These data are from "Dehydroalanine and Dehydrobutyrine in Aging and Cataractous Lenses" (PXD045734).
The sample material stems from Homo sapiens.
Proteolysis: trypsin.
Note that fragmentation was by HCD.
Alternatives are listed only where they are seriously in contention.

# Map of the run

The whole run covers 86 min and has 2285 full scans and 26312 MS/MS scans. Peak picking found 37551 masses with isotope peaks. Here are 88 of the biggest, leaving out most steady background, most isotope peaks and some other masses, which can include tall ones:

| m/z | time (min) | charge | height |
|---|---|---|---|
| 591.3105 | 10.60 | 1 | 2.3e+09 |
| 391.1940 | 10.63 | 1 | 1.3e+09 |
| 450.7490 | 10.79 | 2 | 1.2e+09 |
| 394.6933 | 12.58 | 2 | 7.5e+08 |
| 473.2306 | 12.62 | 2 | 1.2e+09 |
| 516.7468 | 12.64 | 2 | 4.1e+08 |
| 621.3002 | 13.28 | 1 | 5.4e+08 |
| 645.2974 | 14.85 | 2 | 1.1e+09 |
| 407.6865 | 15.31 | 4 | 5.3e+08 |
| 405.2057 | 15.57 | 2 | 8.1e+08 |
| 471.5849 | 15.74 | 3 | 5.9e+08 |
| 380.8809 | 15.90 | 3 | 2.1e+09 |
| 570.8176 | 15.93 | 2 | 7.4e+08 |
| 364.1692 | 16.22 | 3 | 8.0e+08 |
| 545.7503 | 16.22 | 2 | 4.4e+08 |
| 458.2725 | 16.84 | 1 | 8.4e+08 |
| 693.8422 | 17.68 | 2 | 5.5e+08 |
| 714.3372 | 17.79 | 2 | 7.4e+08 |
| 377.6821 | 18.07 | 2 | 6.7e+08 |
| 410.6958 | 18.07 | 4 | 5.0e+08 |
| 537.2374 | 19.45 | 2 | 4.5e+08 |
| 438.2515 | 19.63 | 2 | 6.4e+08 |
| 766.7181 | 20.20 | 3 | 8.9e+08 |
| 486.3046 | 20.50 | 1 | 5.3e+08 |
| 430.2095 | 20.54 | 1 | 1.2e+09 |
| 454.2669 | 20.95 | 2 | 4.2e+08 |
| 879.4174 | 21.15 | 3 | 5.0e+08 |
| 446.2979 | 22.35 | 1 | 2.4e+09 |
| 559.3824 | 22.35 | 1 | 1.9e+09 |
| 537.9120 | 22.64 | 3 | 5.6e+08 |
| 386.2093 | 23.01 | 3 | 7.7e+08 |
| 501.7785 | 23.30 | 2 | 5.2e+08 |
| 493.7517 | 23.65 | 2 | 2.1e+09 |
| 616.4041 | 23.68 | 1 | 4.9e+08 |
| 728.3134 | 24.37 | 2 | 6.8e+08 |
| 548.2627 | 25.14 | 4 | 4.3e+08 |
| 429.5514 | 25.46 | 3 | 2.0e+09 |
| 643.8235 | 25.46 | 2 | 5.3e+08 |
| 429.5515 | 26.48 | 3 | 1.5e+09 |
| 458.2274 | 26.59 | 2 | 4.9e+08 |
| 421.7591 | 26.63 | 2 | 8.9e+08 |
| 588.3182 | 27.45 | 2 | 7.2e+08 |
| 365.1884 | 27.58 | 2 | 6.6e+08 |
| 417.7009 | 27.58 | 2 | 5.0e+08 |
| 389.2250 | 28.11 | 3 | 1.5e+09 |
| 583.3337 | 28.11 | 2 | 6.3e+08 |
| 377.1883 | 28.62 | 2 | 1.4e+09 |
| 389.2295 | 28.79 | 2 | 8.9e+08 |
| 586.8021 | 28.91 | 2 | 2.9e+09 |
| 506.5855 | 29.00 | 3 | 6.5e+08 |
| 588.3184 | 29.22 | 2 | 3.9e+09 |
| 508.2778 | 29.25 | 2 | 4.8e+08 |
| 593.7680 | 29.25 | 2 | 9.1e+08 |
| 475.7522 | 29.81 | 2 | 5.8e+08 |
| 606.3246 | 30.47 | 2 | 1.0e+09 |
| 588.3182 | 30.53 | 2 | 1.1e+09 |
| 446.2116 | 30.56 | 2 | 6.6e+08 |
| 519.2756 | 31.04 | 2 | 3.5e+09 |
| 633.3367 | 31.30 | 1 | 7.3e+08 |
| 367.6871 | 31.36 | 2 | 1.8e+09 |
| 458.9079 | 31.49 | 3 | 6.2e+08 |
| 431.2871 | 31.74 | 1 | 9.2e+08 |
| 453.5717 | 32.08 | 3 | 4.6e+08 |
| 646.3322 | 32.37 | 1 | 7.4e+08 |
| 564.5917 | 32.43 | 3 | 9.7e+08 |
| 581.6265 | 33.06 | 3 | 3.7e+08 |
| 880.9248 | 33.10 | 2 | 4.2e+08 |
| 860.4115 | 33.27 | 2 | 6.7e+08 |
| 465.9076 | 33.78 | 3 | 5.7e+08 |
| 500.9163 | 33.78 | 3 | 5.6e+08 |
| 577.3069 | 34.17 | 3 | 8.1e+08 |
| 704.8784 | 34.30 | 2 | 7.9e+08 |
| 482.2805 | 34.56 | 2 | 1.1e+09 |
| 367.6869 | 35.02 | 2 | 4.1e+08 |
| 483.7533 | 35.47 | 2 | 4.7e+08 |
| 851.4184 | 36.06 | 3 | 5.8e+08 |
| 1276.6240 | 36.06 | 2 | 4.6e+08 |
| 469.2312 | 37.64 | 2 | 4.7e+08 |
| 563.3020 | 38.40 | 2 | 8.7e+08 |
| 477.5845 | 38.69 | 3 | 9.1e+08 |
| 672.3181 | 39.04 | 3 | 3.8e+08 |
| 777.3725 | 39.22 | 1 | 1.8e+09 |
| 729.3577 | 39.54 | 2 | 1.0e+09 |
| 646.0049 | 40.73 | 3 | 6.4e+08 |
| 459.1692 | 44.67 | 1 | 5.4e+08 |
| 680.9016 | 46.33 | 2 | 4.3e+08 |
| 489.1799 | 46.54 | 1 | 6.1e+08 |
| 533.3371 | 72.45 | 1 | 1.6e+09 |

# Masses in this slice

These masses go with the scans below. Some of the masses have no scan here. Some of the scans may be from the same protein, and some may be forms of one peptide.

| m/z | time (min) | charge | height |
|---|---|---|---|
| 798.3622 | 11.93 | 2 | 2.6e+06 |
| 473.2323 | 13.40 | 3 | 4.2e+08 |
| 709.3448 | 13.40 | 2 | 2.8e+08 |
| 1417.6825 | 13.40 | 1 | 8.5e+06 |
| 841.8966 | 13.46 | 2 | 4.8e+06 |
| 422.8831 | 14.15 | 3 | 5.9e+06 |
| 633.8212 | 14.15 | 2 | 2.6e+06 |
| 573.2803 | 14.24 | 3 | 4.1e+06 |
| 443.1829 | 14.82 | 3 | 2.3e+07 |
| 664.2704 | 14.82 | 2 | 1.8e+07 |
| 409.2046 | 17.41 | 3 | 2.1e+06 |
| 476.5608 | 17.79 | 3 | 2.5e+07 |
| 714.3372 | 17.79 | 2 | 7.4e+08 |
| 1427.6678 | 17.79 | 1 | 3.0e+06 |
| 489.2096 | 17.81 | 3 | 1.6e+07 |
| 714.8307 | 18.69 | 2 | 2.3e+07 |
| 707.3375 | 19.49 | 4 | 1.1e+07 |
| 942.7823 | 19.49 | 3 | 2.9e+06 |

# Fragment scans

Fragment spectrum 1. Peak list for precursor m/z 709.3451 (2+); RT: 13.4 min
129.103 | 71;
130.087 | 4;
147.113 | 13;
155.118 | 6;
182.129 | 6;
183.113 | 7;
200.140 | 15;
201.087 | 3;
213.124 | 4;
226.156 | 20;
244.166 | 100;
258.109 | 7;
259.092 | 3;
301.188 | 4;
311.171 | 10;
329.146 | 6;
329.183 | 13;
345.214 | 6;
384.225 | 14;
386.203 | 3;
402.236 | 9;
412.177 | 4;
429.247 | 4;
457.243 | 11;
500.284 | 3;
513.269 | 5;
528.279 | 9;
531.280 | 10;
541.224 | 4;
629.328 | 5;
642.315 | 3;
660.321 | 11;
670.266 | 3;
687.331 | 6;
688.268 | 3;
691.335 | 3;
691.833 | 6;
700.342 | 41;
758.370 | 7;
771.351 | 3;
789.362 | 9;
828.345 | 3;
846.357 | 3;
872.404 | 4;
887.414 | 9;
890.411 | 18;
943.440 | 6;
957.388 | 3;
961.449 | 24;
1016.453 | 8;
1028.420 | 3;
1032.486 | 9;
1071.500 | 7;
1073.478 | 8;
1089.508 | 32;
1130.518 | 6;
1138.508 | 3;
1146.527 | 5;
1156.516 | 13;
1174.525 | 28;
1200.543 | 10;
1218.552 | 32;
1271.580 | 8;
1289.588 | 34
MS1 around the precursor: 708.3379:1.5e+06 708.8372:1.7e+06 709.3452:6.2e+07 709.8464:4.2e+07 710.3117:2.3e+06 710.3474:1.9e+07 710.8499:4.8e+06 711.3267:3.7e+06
Annotated peaks:
  147.113 y_1
  244.166 y_2
  345.214 y_3
  402.236 y_4
  531.280 y_5
  660.321 y_6
  789.362 y_7
  890.411 y_8
  961.449 y_9
  1032.486 y_10
  1089.508 y_11
  1218.552 y_12
  1289.588 y_13
  200.140 b_2
  329.183 b_3
  386.203 b_4
  457.243 b_5
  528.279 b_6
  629.328 b_7
  758.370 b_8
  887.414 b_9
  1016.453 b_10
  1073.478 b_11
  1174.525 b_12
  1271.580 b_13
  129.103 y_1-H2O
  130.087 y_1-NH3
  226.156 y_2-H2O
  384.225 y_4-H2O
  513.269 y_5-H2O
  642.315 y_6-H2O
  771.351 y_7-H2O
  872.404 y_8-H2O
  943.440 y_9-H2O
  1071.500 y_11-H2O
  1200.543 y_12-H2O
  182.129 b_2-H2O
  183.113 b_2-NH3
  311.171 b_3-H2O
  1156.516 b_12-H2O
  301.188 a_3
  429.247 a_5
  500.284 a_6
  1146.527 a_12
  700.342 parent-H2O++
  201.087 internal AE
  258.109 internal AEG
  259.092 internal EE
  329.146 internal AEGA
Best candidate: KAEGAATEEEGTPK - almost certain
Source protein: Brain acid soluble protein 1 (BASP1, P80723)

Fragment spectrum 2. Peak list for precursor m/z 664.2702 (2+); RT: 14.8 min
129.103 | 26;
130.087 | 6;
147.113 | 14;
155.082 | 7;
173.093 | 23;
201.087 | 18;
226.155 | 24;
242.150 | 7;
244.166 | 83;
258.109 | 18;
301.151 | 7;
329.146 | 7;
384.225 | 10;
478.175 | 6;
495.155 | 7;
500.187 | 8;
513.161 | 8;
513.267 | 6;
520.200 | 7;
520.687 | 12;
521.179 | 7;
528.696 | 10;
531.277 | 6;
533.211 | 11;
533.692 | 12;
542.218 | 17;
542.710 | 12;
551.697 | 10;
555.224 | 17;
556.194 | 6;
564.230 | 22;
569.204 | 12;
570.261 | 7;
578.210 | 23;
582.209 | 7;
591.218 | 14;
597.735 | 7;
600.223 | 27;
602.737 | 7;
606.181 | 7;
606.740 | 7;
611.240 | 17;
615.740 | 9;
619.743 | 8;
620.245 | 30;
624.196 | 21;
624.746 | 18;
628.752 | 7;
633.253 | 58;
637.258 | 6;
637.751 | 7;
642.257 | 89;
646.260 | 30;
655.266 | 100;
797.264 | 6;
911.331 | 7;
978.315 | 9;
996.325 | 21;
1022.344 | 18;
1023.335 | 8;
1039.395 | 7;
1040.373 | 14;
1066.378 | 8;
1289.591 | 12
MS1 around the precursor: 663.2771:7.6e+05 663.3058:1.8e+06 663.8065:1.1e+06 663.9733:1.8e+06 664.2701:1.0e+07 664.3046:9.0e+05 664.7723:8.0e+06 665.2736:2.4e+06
Against scan 1, this peptide measures about 90.15 Da lighter. Recurring here: scan 1's y_1, y_2 and y_5. Shifted by that mass: scan 1's b_9 to 797.264 (b_8 here).
Annotated peaks:
  147.113 y_1
  244.166 y_2
  531.277 y_5
  564.230 y_11++
  628.752 y_12++
  201.087 b_2
  258.109 b_3
  329.146 b_4
  797.264 b_8
  129.103 y_1-H2O
  130.087 y_1-NH3
  226.155 y_2-H2O
  384.225 y_4-H2O
  513.267 y_5-H2O
  911.331 y_8-NH3
  555.224 y_11-H2O++
  619.743 y_12-H2O++
  620.245 y_12-NH3++
  173.093 a_2
  301.151 a_4
  655.266 parent-H2O++
Best candidate: AEGAATEEEGTPK and a calcium ion in place of two protons (+37.947 Da), position not fixed by the fragments - highly likely
Source protein: Brain acid soluble protein 1 (BASP1, P80723)

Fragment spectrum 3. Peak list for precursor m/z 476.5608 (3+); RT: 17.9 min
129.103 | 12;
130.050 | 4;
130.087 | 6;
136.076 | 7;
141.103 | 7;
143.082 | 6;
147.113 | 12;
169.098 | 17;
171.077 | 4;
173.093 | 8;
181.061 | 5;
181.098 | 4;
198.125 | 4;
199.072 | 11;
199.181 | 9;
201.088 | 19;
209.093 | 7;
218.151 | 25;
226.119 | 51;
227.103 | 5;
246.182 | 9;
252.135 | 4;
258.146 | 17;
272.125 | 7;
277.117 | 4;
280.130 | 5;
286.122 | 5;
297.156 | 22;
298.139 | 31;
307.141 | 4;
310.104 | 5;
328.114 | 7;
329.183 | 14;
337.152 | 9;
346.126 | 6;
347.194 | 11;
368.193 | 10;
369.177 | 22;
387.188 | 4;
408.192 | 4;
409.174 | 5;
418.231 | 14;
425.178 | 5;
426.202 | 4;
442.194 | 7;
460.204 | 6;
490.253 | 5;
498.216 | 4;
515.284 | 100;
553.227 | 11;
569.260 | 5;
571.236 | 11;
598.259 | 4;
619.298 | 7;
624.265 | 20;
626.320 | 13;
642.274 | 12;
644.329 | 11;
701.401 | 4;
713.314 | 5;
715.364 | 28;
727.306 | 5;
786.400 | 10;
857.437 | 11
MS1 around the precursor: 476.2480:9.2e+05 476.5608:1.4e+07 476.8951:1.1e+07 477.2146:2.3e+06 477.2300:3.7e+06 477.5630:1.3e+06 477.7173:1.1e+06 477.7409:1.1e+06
Annotated peaks:
  147.113 y_1
  218.151 y_2
  347.194 y_3
  418.231 y_4
  515.284 y_5
  258.146 y_5++
  644.329 y_6
  715.364 y_7
  786.400 y_8
  857.437 y_9
  346.126 b_3
  571.236 b_5
  642.274 b_6
  713.314 b_7
  129.103 y_1-H2O
  130.087 y_1-NH3
  329.183 y_3-H2O
  626.320 y_6-H2O
  199.072 b_2-H2O
  328.114 b_3-H2O
  553.227 b_5-H2O
  624.265 b_6-H2O
  141.103 internal PA-CO
  143.082 internal AA
  169.098 internal PA
  173.093 internal AE-CO
  198.125 internal PQ-CO
  201.088 internal AE
  209.093 internal EP-H2O
  226.119 internal PQ
  227.103 internal EP
  272.125 internal AAE
  280.130 internal AEP-H2O
  297.156 internal PQA
  298.139 internal AEP
  368.193 internal PQAA
  369.177 internal AAEP
  426.202 internal EPQA
  442.194 internal SEPQ
Best candidate: ESEPQAAAEPAEAK - almost certain
Source protein: Brain acid soluble protein 1 (BASP1, P80723)

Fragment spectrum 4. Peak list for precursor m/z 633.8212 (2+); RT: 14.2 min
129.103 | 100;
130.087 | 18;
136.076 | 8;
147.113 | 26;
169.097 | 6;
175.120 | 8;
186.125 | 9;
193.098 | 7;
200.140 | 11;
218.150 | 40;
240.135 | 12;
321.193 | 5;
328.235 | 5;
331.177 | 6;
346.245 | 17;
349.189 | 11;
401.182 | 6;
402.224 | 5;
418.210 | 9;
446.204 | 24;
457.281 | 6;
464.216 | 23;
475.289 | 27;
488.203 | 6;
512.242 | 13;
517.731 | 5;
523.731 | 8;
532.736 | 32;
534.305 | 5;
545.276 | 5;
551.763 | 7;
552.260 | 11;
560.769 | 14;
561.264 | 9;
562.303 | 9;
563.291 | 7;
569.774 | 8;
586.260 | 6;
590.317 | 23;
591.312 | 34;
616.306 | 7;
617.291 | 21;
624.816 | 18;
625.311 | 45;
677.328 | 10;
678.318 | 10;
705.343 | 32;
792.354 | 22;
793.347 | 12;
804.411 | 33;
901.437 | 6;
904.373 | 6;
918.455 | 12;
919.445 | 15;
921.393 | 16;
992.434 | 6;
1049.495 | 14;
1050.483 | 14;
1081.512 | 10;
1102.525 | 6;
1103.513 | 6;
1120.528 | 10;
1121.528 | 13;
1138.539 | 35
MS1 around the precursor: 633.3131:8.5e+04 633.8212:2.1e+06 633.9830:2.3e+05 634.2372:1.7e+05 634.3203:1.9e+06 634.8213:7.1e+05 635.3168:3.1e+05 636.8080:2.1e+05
Annotated peaks:
  147.113 y_1
  218.150 y_2
  346.245 y_3
  475.289 y_4
  590.317 y_5
  705.343 y_6
  804.411 y_7
  918.455 y_8
  1081.512 y_9
  1138.539 y_10
  569.774 y_10++
  186.125 b_2
  349.189 b_3
  562.303 b_5
  677.328 b_6
  792.354 b_7
  921.393 b_8
  1049.495 b_9
  1120.528 b_10
  560.769 b_10++
  129.103 y_1-H2O
  130.087 y_1-NH3
  200.140 y_2-H2O
  328.235 y_3-H2O
  457.281 y_4-H2O
  901.437 y_8-NH3
  561.264 y_10-NH3++
  169.097 b_2-NH3
  331.177 b_3-H2O
  446.204 b_4-NH3
  545.276 b_5-NH3
  904.373 b_8-NH3
  1102.525 b_10-H2O
  1103.513 b_10-NH3
  551.763 b_10-H2O++
  552.260 b_10-NH3++
  321.193 a_3
  534.305 a_5
  624.816 parent-H2O++
  625.311 parent-NH3++
  488.203 internal N(deam)DEK
  136.076 imm. Y
  1121.528 b_10 isotope
Best candidate: KGYNVN(deam)DEKAK - almost certain
Source protein: Brain acid soluble protein 1 (BASP1, P80723)

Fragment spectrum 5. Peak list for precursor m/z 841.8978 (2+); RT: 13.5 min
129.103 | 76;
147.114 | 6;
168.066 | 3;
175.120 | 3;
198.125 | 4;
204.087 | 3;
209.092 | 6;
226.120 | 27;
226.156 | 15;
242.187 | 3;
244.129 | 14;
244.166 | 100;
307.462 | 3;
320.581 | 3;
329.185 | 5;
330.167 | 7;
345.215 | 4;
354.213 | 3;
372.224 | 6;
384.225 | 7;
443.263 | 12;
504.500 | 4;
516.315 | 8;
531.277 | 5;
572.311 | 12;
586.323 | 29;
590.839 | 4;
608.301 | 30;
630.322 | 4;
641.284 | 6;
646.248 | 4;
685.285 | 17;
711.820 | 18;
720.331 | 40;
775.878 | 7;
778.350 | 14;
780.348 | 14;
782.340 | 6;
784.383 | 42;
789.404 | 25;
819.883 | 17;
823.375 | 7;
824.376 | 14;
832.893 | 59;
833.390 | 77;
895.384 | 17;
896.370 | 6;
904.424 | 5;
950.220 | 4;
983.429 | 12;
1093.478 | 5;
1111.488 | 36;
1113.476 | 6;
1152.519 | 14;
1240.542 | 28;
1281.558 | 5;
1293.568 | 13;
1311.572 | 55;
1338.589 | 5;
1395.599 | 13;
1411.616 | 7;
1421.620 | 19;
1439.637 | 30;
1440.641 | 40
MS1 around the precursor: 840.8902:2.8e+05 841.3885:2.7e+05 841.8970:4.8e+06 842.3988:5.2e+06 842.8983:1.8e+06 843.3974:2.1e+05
Against scan 1, the neutral mass is about 265.11 Da heavier. Shared peaks include scan 1's y_1, y_2, y_3 and y_5. Shifted by that mass: scan 1's b_9 to 1152.519 (b_11 here), b_10 to 1281.558 (b_12 here), b_11 to 1338.589 (b_13 here), b_12 to 1439.637 (b_14 here).
Annotated peaks:
  147.114 y_1
  244.166 y_2
  345.215 y_3
  531.277 y_5
  983.429 y_9
  1111.488 y_11
  1240.542 y_12
  1311.572 y_13
  720.331 y_14++
  784.383 y_15++
  244.129 b_2
  372.224 b_3
  443.263 b_4
  572.311 b_5
  1152.519 b_11
  1281.558 b_12
  641.284 b_12++
  1338.589 b_13
  1439.637 b_14
  129.103 y_1-H2O
  226.156 y_2-H2O
  384.225 y_4-H2O
  1093.478 y_11-H2O
  1293.568 y_13-H2O
  711.820 y_14-NH3++
  775.878 y_15-NH3++
  226.120 b_2-H2O
  354.213 b_3-H2O
  1421.620 b_14-H2O
  832.893 parent-H2O++
  833.390 parent-NH3++
  329.185 internal KAE
  1440.641 b_14 isotope
Best candidate: DKKAEGAATEEEGTPK with a sodium ion in place of a proton (+21.982 Da) (unlocalised) - highly likely
Source protein: Brain acid soluble protein 1 (BASP1, P80723)

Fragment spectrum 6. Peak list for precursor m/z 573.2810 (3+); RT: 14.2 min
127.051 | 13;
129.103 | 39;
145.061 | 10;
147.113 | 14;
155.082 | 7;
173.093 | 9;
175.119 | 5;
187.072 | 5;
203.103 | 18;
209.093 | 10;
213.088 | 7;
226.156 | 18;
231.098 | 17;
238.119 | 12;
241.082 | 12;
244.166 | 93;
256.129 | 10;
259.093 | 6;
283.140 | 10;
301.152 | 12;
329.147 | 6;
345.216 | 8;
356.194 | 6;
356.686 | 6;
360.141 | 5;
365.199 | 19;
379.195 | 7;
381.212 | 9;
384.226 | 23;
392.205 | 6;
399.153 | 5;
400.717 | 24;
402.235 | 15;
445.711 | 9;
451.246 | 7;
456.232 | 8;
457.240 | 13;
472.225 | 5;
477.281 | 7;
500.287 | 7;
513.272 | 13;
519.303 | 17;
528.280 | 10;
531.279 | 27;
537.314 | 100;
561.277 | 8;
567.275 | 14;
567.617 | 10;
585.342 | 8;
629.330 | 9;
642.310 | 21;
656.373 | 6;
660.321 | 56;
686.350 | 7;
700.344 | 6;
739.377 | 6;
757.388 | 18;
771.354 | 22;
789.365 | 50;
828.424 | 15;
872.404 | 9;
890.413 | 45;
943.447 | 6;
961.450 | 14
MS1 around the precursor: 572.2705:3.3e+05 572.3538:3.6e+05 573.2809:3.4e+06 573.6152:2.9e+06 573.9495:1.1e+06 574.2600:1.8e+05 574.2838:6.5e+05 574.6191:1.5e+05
Compared with scan 5, the neutral mass is about 35.04 Da heavier. The peaks in common include that scan's y_1, y_2, y_3 and y_5.
Annotated peaks:
  147.113 y_1
  244.166 y_2
  345.216 y_3
  402.235 y_4
  531.279 y_5
  660.321 y_6
  789.365 y_7
  890.413 y_8
  445.711 y_8++
  961.450 y_9
  301.152 b_2
  500.287 b_4
  629.330 b_5
  686.350 b_6
  757.388 b_7
  379.195 b_7++
  828.424 b_8
  129.103 y_1-H2O
  226.156 y_2-H2O
  384.226 y_4-H2O
  513.272 y_5-H2O
  642.310 y_6-H2O
  771.354 y_7-H2O
  872.404 y_8-H2O
  943.447 y_9-H2O
  472.225 y_9-H2O++
  700.344 y_14-H2O++
  283.140 b_2-H2O
  739.377 b_7-H2O
  456.232 b_9-H2O++
  145.061 a_1
  567.275 parent-H2O+++
  155.082 internal AT-H2O
  173.093 internal AT
  187.072 internal EG
  203.103 internal TE-CO
  213.088 internal TE-H2O
  231.098 internal TE
  238.119 internal GTP-H2O
  241.082 internal EE-H2O
  256.129 internal GTP
  259.093 internal EE
  329.147 internal AEGA
  360.141 internal TEE
Best candidate: (cam)-DKKAEGAATEEEGTPK - more likely than not
Source protein: Brain acid soluble protein 1 (BASP1, P80723), if the peptide is right

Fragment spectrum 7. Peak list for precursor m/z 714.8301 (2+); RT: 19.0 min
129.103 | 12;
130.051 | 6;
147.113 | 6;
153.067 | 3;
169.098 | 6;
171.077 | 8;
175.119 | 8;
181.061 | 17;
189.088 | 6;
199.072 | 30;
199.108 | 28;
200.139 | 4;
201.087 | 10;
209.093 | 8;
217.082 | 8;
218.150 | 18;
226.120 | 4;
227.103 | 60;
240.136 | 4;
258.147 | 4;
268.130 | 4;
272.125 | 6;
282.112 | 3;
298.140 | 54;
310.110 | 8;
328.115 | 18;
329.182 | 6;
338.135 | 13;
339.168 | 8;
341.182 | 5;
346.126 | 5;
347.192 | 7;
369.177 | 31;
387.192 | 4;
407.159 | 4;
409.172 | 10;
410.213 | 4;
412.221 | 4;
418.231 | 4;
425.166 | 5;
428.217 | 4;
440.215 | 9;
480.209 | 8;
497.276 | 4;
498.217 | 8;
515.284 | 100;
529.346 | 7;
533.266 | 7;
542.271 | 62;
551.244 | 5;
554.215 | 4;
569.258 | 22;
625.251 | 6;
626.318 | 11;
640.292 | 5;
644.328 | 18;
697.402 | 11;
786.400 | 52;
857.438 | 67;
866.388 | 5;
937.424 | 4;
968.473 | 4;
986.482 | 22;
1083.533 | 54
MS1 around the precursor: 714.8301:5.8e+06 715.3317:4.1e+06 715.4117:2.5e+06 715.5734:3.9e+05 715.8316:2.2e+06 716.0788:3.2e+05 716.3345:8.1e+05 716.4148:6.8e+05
Against scan 3, this peptide measures about 0.99 Da heavier. The peaks in common include that scan's y_1, y_2, y_3, y_4, y_5, y_6, y_8 and y_9.
Annotated peaks:
  147.113 y_1
  218.150 y_2
  347.192 y_3
  418.231 y_4
  515.284 y_5
  644.328 y_6
  786.400 y_8
  857.438 y_9
  986.482 y_10
  1083.533 y_11
  542.271 y_11++
  217.082 b_2
  346.126 b_3
  129.103 y_1-H2O
  200.139 y_2-H2O
  329.182 y_3-H2O
  497.276 y_5-H2O
  626.318 y_6-H2O
  968.473 y_10-H2O
  533.266 y_11-H2O++
  199.072 b_2-H2O
  328.115 b_3-H2O
  425.166 b_4-H2O
  554.215 b_5-H2O
  625.251 b_6-H2O
  189.088 a_2
  169.098 internal PA
  199.108 internal EP-CO
  201.087 internal Q(deam)A
  209.093 internal EP-H2O
  227.103 internal EP
  272.125 internal Q(deam)AA
  298.140 internal PQ(deam)A
  369.177 internal PQ(deam)AA
  440.215 internal PQ(deam)AAA
  569.258 internal PQ(deam)AAAE
Best candidate: ESEPQ(deam)AAAEPAEAK - almost certain
Source protein: Brain acid soluble protein 1 (BASP1, P80723)

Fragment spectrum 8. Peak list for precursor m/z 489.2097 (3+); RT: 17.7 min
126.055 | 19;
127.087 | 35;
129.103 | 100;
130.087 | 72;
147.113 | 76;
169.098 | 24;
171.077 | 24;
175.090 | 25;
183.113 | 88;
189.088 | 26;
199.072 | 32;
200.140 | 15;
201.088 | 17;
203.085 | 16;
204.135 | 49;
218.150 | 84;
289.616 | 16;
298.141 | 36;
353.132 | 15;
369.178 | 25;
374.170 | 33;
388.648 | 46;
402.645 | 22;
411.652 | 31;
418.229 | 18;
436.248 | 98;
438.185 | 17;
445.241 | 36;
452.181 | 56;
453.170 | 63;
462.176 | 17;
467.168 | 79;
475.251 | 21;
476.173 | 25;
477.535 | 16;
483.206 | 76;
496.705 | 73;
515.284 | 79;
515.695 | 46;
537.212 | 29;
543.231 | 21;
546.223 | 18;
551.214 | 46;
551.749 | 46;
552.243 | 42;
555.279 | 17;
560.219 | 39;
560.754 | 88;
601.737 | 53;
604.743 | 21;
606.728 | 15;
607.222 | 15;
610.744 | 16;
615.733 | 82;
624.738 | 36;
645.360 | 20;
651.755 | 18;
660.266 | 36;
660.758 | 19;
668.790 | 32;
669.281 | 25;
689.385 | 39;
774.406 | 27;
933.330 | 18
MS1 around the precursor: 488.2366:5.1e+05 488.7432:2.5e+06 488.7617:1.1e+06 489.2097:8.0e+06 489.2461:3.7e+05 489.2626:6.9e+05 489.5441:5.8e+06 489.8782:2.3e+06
Annotated peaks:
  147.113 y_1
  218.150 y_2
  418.229 y_4
  515.284 y_5
  560.754 y_11++
  374.170 y_11+++
  668.790 y_13++
  129.103 y_1-H2O
  130.087 y_1-NH3
  200.140 y_2-H2O
  551.749 y_11-H2O++
  552.243 y_11-NH3++
  199.072 b_2-H2O
  933.330 b_9-H2O
  189.088 a_2
  483.206 parent-H2O+++
  298.141 internal PAE
  369.178 internal PAEA
Best candidate: ESEPQAAAEPAEAK with a calcium ion in place of two protons (+37.947 Da) (unlocalised) - about even
Source protein: Brain acid soluble protein 1 (BASP1, P80723), if the peptide is right

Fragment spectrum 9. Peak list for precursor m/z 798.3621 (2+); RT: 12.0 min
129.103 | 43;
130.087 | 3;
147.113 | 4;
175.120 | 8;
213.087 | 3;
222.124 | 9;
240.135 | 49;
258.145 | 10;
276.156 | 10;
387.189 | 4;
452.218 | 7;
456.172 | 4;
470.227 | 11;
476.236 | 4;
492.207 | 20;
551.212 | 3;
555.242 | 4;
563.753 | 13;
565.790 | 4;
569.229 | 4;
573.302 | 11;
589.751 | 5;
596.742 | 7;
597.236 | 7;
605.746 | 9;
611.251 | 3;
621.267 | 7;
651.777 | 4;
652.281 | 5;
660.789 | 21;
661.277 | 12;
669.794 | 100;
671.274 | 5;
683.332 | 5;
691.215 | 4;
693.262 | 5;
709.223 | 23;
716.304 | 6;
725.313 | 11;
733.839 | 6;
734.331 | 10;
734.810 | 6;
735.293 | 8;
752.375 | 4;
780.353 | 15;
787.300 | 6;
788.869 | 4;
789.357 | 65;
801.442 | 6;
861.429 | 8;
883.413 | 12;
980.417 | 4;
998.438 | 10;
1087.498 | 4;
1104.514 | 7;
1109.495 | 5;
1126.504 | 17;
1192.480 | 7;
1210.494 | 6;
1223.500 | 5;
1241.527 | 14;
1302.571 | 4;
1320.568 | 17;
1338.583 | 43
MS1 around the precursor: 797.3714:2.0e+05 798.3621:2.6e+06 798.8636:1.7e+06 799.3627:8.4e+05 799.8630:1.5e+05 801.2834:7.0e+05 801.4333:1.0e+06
Annotated peaks:
  147.113 y_1
  276.156 y_2
  476.236 y_4
  883.413 y_8
  998.438 y_9
  1126.504 y_10
  563.753 y_10++
  1241.527 y_11
  621.267 y_11++
  1338.583 y_12
  669.794 y_12++
  733.839 y_13++
  258.145 b_2
  470.227 b_4
  1320.568 b_12
  660.789 b_12++
  725.313 b_13++
  129.103 y_1-H2O
  130.087 y_1-NH3
  387.189 y_3-H2O
  555.242 y_10-NH3++
  661.277 y_12-NH3++
  240.135 b_2-H2O
  452.218 b_4-H2O
  1302.571 b_12-H2O
  651.777 b_12-H2O++
  652.281 b_12-NH3++
  716.304 b_13-H2O++
  789.357 parent-H2O++
  213.087 internal PD
  456.172 internal PDQD
Best candidate: EKPDQDAEGKAEEK with a sodium ion in place of a proton (+21.982 Da) (unlocalised) - highly likely
Source protein: Brain acid soluble protein 1 (BASP1, P80723)

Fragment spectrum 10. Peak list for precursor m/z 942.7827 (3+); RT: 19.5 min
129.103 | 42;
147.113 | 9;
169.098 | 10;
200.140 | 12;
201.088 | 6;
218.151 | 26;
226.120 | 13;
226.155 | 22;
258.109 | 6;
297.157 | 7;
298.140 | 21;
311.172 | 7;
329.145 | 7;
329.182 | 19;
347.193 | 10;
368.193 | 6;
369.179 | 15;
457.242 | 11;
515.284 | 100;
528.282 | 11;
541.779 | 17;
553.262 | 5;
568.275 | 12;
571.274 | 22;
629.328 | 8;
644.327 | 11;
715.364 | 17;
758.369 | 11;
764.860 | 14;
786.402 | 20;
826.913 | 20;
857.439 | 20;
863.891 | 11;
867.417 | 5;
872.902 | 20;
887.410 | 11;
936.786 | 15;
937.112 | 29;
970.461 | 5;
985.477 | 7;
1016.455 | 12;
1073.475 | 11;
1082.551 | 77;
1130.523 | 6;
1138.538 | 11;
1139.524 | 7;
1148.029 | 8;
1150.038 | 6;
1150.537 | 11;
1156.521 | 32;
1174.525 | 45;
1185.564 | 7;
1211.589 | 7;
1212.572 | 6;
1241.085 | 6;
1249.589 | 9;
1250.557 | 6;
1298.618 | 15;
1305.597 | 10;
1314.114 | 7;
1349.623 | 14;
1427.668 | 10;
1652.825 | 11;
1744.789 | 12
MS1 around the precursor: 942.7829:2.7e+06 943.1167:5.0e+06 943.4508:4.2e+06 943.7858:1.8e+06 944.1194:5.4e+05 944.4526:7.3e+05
Against scan 3, the neutral mass is about 1398.67 Da heavier. Recurring here: that scan's y_1, y_2, y_3, y_5, y_6, y_7, y_8 and y_9. Moved by the same mass: scan 3's b_3 to 1744.789 (b_17 here).
Annotated peaks:
  147.113 y_1
  218.151 y_2
  347.193 y_3
  515.284 y_5
  644.327 y_6
  715.364 y_7
  786.402 y_8
  857.439 y_9
  1082.551 y_11
  541.779 y_11++
  1211.589 y_12
  1298.618 y_13
  1427.668 y_14
  1652.825 y_16
  826.913 y_16++
  970.461 y_19++
  1150.038 y_22++
  1185.564 y_23++
  1249.589 y_25++
  1314.114 y_26++
  1349.623 y_27++
  200.140 b_2
  329.182 b_3
  457.242 b_5
  528.282 b_6
  629.328 b_7
  758.369 b_8
  887.410 b_9
  1016.455 b_10
  1073.475 b_11
  1174.525 b_12
  764.860 b_15++
  1744.789 b_17
  872.902 b_17++
  129.103 y_1-H2O
  1305.597 y_26-NH3++
  311.172 b_3-H2O
  368.193 b_4-H2O
  369.179 b_4-NH3
  863.891 b_17-H2O++
  1148.029 b_23-NH3++
  936.786 parent-H2O+++
  937.112 parent-NH3+++
  169.098 internal PA
  201.088 internal AE
  226.120 internal PQ
  226.155 internal PK
  258.109 internal AEG
  297.157 internal PQA
  298.140 internal AEP
  329.145 internal AEGA
  568.275 internal PQAAAE
  571.274 internal PKESE
  1150.537 y_22++ isotope
Best candidate: KAEGAATEEEGTPKESEPQAAAEPAEAK - almost certain
Source protein: Brain acid soluble protein 1 (BASP1, P80723)

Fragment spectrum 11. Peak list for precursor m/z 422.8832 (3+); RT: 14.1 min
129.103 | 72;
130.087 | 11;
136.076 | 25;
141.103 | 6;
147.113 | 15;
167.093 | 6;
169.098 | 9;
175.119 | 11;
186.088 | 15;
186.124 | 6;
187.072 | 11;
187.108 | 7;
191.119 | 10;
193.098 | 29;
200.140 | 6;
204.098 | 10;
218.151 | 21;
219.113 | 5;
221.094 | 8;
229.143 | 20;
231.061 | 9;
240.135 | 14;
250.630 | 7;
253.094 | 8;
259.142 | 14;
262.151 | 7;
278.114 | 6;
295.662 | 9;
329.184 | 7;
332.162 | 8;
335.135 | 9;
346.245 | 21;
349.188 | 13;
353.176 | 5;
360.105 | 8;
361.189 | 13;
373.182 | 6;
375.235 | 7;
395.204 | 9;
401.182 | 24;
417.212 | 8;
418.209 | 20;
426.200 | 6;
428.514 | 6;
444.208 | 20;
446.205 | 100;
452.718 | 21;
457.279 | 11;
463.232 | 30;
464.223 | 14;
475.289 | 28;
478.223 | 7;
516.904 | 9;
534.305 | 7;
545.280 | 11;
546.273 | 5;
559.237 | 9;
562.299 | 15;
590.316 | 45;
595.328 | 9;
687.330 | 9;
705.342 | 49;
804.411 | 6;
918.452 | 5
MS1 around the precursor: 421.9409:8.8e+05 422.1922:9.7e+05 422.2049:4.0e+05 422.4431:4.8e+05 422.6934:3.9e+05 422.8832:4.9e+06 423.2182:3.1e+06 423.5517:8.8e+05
Same neutral mass as scan 4, in a different charge state and at about the same time. The peaks in common include scan 4's y_1, y_2, y_3, y_4, y_5, y_6, y_7 and y_8.
Annotated peaks:
  147.113 y_1
  218.151 y_2
  346.245 y_3
  475.289 y_4
  590.316 y_5
  295.662 y_5++
  705.342 y_6
  353.176 y_6++
  804.411 y_7
  918.452 y_8
  186.124 b_2
  349.188 b_3
  463.232 b_4
  562.299 b_5
  129.103 y_1-H2O
  130.087 y_1-NH3
  200.140 y_2-H2O
  457.279 y_4-H2O
  229.143 y_4-H2O++
  687.330 y_6-H2O
  169.098 b_2-NH3
  332.162 b_3-NH3
  446.205 b_4-NH3
  534.305 a_5
  417.212 parent-NH3+++
  193.098 internal GY-CO
  221.094 internal GY
  231.061 internal N(deam)D
  278.114 internal YN
  329.184 internal EKA
  335.135 internal GYN
  360.105 internal N(deam)DE
  444.208 internal DEKA
  136.076 imm. Y
Best candidate: KGYNVN(deam)DEKAK - almost certain
Source protein: Brain acid soluble protein 1 (BASP1, P80723)

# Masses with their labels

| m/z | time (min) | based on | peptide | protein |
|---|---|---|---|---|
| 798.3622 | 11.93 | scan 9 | EKPDQDAEGKAEEK with a sodium ion in place of a proton (+21.982 Da); the site is not settled | BASP1 |
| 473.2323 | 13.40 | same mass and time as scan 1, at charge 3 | KAEGAATEEEGTPK | BASP1 |
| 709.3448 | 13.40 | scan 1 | KAEGAATEEEGTPK | BASP1 |
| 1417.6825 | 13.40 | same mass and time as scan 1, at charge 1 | KAEGAATEEEGTPK | BASP1 |
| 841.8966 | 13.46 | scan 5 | DKKAEGAATEEEGTPK and a sodium ion in place of a proton (+21.982 Da), position not fixed by the fragments | BASP1 |
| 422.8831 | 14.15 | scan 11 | KGYNVN(deam)DEKAK | BASP1 |
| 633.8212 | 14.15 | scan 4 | KGYNVN(deam)DEKAK | BASP1 |
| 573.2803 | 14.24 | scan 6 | (cam)-DKKAEGAATEEEGTPK (uncertain) | BASP1, if the peptide is right |
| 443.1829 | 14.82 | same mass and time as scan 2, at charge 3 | AEGAATEEEGTPK with a calcium ion in place of two protons (+37.947 Da) (unlocalised) | BASP1 |
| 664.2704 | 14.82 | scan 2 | AEGAATEEEGTPK with a calcium ion in place of two protons (+37.947 Da); the site is not settled | BASP1 |
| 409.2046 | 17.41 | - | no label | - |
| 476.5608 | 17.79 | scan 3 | ESEPQAAAEPAEAK | BASP1 |
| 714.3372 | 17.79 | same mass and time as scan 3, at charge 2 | ESEPQAAAEPAEAK | BASP1 |
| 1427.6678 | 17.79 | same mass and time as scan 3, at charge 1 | ESEPQAAAEPAEAK | BASP1 |
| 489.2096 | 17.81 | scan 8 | ESEPQAAAEPAEAK and a calcium ion in place of two protons (+37.947 Da), position not fixed by the fragments (only a guess) | BASP1, if the peptide is right |
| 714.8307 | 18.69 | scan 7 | ESEPQ(deam)AAAEPAEAK | BASP1 |
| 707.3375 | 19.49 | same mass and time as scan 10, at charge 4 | KAEGAATEEEGTPKESEPQAAAEPAEAK | BASP1 |
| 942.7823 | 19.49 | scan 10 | KAEGAATEEEGTPKESEPQAAAEPAEAK | BASP1 |

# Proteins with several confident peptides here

- Scans 1, 2, 3, 4, 5, 7, 9, 10 and 11: 7 peptides of Brain acid soluble protein 1 (BASP1, P80723). These scans cover residues 10-20, 23-52 and 56-69 of its 227 residues. Scans 6 and 8 may belong here too.